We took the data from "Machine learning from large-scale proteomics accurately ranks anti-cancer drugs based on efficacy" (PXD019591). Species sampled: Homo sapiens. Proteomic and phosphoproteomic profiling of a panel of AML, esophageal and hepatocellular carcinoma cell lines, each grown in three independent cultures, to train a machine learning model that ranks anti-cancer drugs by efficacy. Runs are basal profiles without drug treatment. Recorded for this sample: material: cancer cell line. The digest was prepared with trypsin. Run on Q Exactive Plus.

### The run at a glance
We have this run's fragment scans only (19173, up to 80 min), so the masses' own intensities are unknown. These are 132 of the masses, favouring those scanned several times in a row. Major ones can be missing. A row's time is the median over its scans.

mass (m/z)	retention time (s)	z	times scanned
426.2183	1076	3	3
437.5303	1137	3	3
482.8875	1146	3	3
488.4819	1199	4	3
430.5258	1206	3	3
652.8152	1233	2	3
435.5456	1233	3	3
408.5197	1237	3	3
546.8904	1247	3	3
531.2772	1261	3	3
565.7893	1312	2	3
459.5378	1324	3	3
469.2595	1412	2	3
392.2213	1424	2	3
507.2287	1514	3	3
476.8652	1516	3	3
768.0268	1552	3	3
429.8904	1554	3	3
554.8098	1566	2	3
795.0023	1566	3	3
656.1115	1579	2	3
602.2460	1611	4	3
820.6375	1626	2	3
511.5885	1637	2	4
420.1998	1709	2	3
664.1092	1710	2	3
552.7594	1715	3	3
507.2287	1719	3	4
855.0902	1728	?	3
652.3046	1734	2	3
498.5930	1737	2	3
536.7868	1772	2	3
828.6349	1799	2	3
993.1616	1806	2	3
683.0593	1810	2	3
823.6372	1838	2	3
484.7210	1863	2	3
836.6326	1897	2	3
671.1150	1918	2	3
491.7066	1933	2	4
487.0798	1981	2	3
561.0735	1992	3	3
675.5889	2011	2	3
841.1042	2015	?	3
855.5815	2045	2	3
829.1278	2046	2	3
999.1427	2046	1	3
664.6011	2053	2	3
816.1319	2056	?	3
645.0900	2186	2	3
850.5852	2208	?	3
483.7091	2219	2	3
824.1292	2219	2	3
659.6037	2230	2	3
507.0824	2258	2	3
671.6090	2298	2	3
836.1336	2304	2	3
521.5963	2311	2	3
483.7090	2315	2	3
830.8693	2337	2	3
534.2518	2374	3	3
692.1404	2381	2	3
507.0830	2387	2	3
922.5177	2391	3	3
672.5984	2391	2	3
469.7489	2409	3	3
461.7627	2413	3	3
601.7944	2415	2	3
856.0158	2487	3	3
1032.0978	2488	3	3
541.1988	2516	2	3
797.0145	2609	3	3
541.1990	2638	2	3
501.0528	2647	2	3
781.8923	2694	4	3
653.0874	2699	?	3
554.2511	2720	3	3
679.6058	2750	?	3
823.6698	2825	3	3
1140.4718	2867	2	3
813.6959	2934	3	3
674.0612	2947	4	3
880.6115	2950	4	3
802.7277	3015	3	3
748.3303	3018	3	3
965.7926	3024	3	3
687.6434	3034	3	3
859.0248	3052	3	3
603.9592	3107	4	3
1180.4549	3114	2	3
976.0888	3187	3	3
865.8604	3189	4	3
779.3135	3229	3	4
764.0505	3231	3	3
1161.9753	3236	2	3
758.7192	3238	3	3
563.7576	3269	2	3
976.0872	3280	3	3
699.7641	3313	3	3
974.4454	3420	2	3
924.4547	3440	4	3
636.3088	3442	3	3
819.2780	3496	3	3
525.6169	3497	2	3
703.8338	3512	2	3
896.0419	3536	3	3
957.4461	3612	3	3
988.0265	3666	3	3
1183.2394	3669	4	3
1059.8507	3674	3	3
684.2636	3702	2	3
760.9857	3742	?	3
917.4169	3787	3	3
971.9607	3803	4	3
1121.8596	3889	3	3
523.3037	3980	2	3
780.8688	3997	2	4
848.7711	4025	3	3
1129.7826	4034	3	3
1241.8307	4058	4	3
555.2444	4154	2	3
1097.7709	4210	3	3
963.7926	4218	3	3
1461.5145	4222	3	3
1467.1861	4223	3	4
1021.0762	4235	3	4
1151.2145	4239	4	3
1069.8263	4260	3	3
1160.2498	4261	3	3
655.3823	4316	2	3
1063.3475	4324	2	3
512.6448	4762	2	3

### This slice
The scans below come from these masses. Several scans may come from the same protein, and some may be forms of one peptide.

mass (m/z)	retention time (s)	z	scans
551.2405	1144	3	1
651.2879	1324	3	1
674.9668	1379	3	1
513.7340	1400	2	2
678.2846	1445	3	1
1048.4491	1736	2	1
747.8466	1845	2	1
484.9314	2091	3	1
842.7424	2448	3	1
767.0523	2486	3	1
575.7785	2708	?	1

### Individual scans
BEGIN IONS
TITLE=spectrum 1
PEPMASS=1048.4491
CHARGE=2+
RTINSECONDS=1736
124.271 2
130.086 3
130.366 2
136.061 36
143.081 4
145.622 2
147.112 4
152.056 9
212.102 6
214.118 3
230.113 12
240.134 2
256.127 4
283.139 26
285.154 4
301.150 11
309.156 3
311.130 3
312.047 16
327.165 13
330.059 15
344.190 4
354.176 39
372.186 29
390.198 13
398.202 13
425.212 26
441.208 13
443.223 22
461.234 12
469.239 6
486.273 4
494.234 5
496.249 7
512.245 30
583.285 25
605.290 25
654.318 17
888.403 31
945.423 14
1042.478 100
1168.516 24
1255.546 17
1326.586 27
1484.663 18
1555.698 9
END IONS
Peptide candidates:
#1 AASAAAASAASGS(ph)PGPGEGSAGGEK [very likely]
#2 AASAAAASAAS(ph)GSPGPGEGSAGGEK [long shot]
Protein: Transcription intermediary factor 1-beta (TRIM28, Q13263)
Peak labels for the first candidate:
147.112	y1
390.198	y4
461.234	y5
605.290	y7
888.403	y10
945.423	y11
1042.478	y12
143.081	b2
230.113	b3
301.150	b4
372.186	b5
443.223	b6
130.086	y1-NH3
1168.516	y14-H3PO4
1255.546	y15-H3PO4
1326.586	y16-H3PO4
1484.663	y18-H3PO4
1555.698	y19-H3PO4
212.102	b3-H2O
283.139	b4-H2O
354.176	b5-H2O
425.212	b6-H2O
496.249	b7-H2O
583.285	b8-H2O
654.318	b9-H2O
344.190	a5
214.118	internal AAA
285.154	internal AAAA
309.156	internal PGPG

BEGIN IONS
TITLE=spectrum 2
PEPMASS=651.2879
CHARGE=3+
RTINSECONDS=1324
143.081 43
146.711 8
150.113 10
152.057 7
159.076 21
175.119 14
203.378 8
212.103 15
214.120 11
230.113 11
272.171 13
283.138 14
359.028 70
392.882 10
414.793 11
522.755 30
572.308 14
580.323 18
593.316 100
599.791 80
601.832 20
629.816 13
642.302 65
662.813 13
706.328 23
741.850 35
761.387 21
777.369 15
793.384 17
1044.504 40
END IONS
Peptide candidates:
#1 AAASAASGS(ph)PGPGEGSAGGEKR [very likely]
Protein: Transcription intermediary factor 1-beta (TRIM28, Q13263)
Peak labels:
175.119	y1
761.387	y8
1044.504	y11
522.755	y11^2
599.791	y13^2
143.081	b2
214.120	b3
662.813	y15-H3PO4^2
706.328	y16-H3PO4^2
741.850	y17-H3PO4^2
777.369	y18-H3PO4^2
283.138	b4-H2O
159.076	internal AS
212.103	internal GPG
230.113	internal AAS

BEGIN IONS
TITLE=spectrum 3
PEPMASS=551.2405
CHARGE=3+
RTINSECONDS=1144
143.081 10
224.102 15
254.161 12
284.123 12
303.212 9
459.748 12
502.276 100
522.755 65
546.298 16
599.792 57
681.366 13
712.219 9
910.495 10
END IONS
Against scan 2, this peptide measures about 300.14 Da lighter. Shared peaks include scan 2's b2, y11^2 and y13^2.
Peptide candidates:
#1 AASGS(ph)PGPGEGSAGGEKR [likely]
#2 AAS(ph)GSPGPGEGSAGGEKR [long shot]
Protein: Transcription intermediary factor 1-beta (TRIM28, Q13263)
Peak labels for the first candidate:
303.212	y2
546.298	y5
522.755	y11^2
599.792	y13^2
143.081	b2
284.123	internal PGE

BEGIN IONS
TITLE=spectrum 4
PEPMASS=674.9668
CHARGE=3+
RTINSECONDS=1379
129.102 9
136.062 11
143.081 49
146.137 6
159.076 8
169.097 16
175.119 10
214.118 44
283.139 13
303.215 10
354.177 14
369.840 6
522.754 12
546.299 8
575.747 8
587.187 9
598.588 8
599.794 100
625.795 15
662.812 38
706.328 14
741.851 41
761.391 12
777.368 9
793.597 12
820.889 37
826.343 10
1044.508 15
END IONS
Compared with scan 2, this peptide measures about 71.04 Da heavier. Shared peaks include that scan's b2, b3, y1, y8, y11, y11^2 and y13^2.
Peptide candidates:
#1 AAAASAASGS(ph)PGPGEGSAGGEKR [very likely]
Protein: Transcription intermediary factor 1-beta (TRIM28, Q13263)
Peak labels:
175.119	y1
303.215	y2
546.299	y5
761.391	y8
1044.508	y11
522.754	y11^2
599.794	y13^2
143.081	b2
214.118	b3
662.812	y15-H3PO4^2
706.328	y16-H3PO4^2
741.851	y17-H3PO4^2
777.368	y18-H3PO4^2
820.889	y19-H3PO4^2
354.177	b5-H2O
159.076	internal AS

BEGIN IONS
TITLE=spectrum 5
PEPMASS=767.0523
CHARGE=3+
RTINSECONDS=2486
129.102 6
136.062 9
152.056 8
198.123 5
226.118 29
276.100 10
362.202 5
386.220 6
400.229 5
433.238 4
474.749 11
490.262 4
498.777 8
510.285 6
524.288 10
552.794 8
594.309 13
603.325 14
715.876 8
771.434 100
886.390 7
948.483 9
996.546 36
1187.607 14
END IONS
Peptide candidates:
#1 DKRPLS(ph)GPDVGTPQPAGLASGAK [very likely]
Protein: Serine/threonine-protein kinase PAK 4 (PAK4, O96013)
Peak labels:
362.202	y4
433.238	y5
771.434	y9
386.220	y9^2
996.546	y11
498.777	y11^2
400.229	b3
129.102	y1-H2O
490.262	y11-NH3^2
226.118	b2-H2O
948.483	b9-H3PO4
474.749	b9-H3PO4^2
552.794	b11-H3PO4^2
715.876	b14-H3PO4^2

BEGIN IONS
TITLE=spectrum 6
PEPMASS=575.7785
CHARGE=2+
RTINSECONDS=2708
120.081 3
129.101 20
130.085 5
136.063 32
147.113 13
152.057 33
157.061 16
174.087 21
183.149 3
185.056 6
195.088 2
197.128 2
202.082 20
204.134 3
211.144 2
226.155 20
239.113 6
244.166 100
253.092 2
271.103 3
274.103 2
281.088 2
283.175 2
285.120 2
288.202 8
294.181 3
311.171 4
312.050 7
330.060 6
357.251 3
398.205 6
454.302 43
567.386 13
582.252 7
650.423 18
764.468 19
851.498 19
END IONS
Peptide candidates:
#1 NSSNT(ph)LPIPK [very likely]
#2 NSS(ph)NTLPIPK [long shot]
Protein: Collagen alpha-1(XVII) chain (COL17A1, Q9UMD9)
Peak labels for the first candidate:
147.113	y1
244.166	y2
357.251	y3
454.302	y4
567.386	y5
202.082	b2
129.101	y1-H2O
130.085	y1-NH3
226.155	y2-H2O
650.423	y6-H3PO4
764.468	y7-H3PO4
851.498	y8-H3PO4
185.056	b2-NH3
271.103	b3-H2O
174.087	a2
183.149	internal LP-CO
211.144	internal LP

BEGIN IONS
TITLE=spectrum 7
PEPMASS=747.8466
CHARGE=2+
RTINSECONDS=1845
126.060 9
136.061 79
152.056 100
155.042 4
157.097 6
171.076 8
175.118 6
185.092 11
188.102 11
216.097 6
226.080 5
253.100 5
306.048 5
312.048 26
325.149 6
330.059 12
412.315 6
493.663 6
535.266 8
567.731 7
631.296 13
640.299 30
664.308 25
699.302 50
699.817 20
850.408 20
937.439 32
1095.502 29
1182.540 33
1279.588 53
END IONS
Peptide candidates:
#1 NTPSGTSSVETQMR [near certain]
Protein: Isoform 2 of GRB2-associated-binding protein 1 (GAB1, Q13480-2) (or a close relative)
Peak labels:
175.118	y1
535.266	y4
664.308	y5
850.408	y7
937.439	y8
1095.502	y10
1182.540	y11
1279.588	y12
640.299	y12^2
216.097	b2
631.296	y12-H2O^2
188.102	a2
157.097	internal PS-CO
185.092	internal PS

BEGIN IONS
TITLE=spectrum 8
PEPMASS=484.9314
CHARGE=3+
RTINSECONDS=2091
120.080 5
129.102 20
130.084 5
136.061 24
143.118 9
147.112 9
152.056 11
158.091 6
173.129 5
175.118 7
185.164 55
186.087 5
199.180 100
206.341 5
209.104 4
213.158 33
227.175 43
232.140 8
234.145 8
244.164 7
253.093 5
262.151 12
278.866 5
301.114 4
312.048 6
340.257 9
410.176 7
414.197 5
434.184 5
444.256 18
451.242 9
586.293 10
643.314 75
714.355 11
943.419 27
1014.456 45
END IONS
Peptide candidates:
#1 LILVADNAGGSHASK [near certain]
Protein: Interferon regulatory factor 2-binding protein 2 (IRF2BP2, Q7Z5L9)
Peak labels:
147.112	y1
234.145	y2
586.293	y6
643.314	y7
714.355	y8
943.419	y10
1014.456	y11
227.175	b2
340.257	b3
129.102	y1-H2O
130.084	y1-NH3
199.180	a2
158.091	internal NA-CO
185.164	internal LV-CO
186.087	internal NA
209.104	internal HA
213.158	internal LV
301.114	internal ADN

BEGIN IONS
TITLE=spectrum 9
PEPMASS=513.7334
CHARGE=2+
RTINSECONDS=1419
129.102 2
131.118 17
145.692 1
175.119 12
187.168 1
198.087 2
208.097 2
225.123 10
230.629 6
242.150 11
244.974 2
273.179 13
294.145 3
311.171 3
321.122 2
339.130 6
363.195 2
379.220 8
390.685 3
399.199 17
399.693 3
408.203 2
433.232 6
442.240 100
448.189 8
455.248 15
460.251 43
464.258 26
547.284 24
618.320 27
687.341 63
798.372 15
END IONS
Peptide candidates:
#1 LQS(ph)ASPSTR [near certain]
Protein: Collagen alpha-1(XVII) chain (COL17A1, Q9UMD9)
Peak labels:
175.119	y1
363.195	y3
460.251	y4
230.629	y4^2
547.284	y5
618.320	y6
242.150	b2
442.240	y4-H2O
687.341	y7-H3PO4
408.203	y8-H3PO4^2
448.189	y8-H2O^2
225.123	b2-NH3
311.171	b3-H3PO4

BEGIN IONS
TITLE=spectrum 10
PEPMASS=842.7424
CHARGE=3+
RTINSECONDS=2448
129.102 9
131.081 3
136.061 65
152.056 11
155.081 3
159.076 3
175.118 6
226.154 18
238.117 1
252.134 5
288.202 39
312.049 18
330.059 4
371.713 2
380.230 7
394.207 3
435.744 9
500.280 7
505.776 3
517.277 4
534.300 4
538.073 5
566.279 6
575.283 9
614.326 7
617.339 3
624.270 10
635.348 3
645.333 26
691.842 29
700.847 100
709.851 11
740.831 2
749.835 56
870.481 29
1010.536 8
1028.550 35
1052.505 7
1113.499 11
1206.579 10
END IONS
Peptide candidates:
#1 GTPKPPGPPAQPPGPPNAS(ph)SNPDLR [toss-up]
#2 GTPKPPGPPAQPPGPPNASS(ph)NPDLR [toss-up]
Protein: Misshapen-like kinase 1 (MINK1, Q8N4C8)
Peak labels for the first candidate:
175.118	y1
288.202	y2
500.280	y4
614.326	y5
624.270	y11^2
749.835	y14^2
159.076	b2
635.348	b7
1028.550	b11
1052.505	y10-H3PO4
575.283	y11-H3PO4^2
1206.579	y12-H3PO4
700.847	y14-H3PO4^2
740.831	y14-H2O^2
238.117	b3-H2O
617.339	b7-H2O
1010.536	b11-H2O
505.776	b11-H2O^2
131.081	a2
155.081	internal PG
226.154	internal PK
252.134	internal PPG
380.230	internal KPPG
394.207	internal PPAQ
517.277	internal PPGPPA

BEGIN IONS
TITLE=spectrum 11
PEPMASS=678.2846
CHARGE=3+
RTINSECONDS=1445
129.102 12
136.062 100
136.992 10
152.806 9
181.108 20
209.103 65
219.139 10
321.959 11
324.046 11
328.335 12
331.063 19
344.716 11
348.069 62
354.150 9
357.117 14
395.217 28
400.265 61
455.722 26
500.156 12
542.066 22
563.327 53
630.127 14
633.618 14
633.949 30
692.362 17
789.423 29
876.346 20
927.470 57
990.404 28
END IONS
Peptide candidates:
#1 HAYEGSSSGNSS(ph)PEYPRK [toss-up]
#2 HAYEGSSSGNS(ph)SPEYPRK [long shot]
Protein: Collagen alpha-1(XVII) chain (COL17A1, Q9UMD9), if the peptide is right
Peak labels for the first candidate:
400.265	y3
563.327	y4
692.362	y5
789.423	y6
395.217	y6^2
209.103	b2
876.346	b9
129.102	y1-H2O
354.150	b3-H2O
181.108	a2

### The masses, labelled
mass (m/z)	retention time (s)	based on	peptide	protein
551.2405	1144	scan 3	AASGS(ph)PGPGEGSAGGEKR (site uncertain)	TRIM28
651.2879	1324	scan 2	AAASAASGS(ph)PGPGEGSAGGEKR	TRIM28
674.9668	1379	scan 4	AAAASAASGS(ph)PGPGEGSAGGEKR	TRIM28
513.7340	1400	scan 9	LQS(ph)ASPSTR	COL17A1
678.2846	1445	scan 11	HAYEGSSSGNSS(ph)PEYPRK (uncertain)	COL17A1, if the peptide is right
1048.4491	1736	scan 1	AASAAAASAASGS(ph)PGPGEGSAGGEK (site uncertain)	TRIM28
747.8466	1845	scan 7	NTPSGTSSVETQMR	GAB1 (or a close relative)
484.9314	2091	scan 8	LILVADNAGGSHASK	IRF2BP2
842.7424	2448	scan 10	GTPKPPGPPAQPPGPPNAS(ph)SNPDLR (site uncertain)	MINK1
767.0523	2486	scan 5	DKRPLS(ph)GPDVGTPQPAGLASGAK	PAK4
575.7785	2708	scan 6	NSSNT(ph)LPIPK (site uncertain)	COL17A1

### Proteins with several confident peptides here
- Scans 1, 2, 3 and 4: 4 peptides of Transcription intermediary factor 1-beta (TRIM28, Q13263). These scans cover residues 7-32 of its 835 residues.
- Scans 6 and 9: 2 peptides of Collagen alpha-1(XVII) chain (COL17A1, Q9UMD9). These scans cover residues 146-154 and 178-187 of its 1497 residues. Scan 11 may belong here too.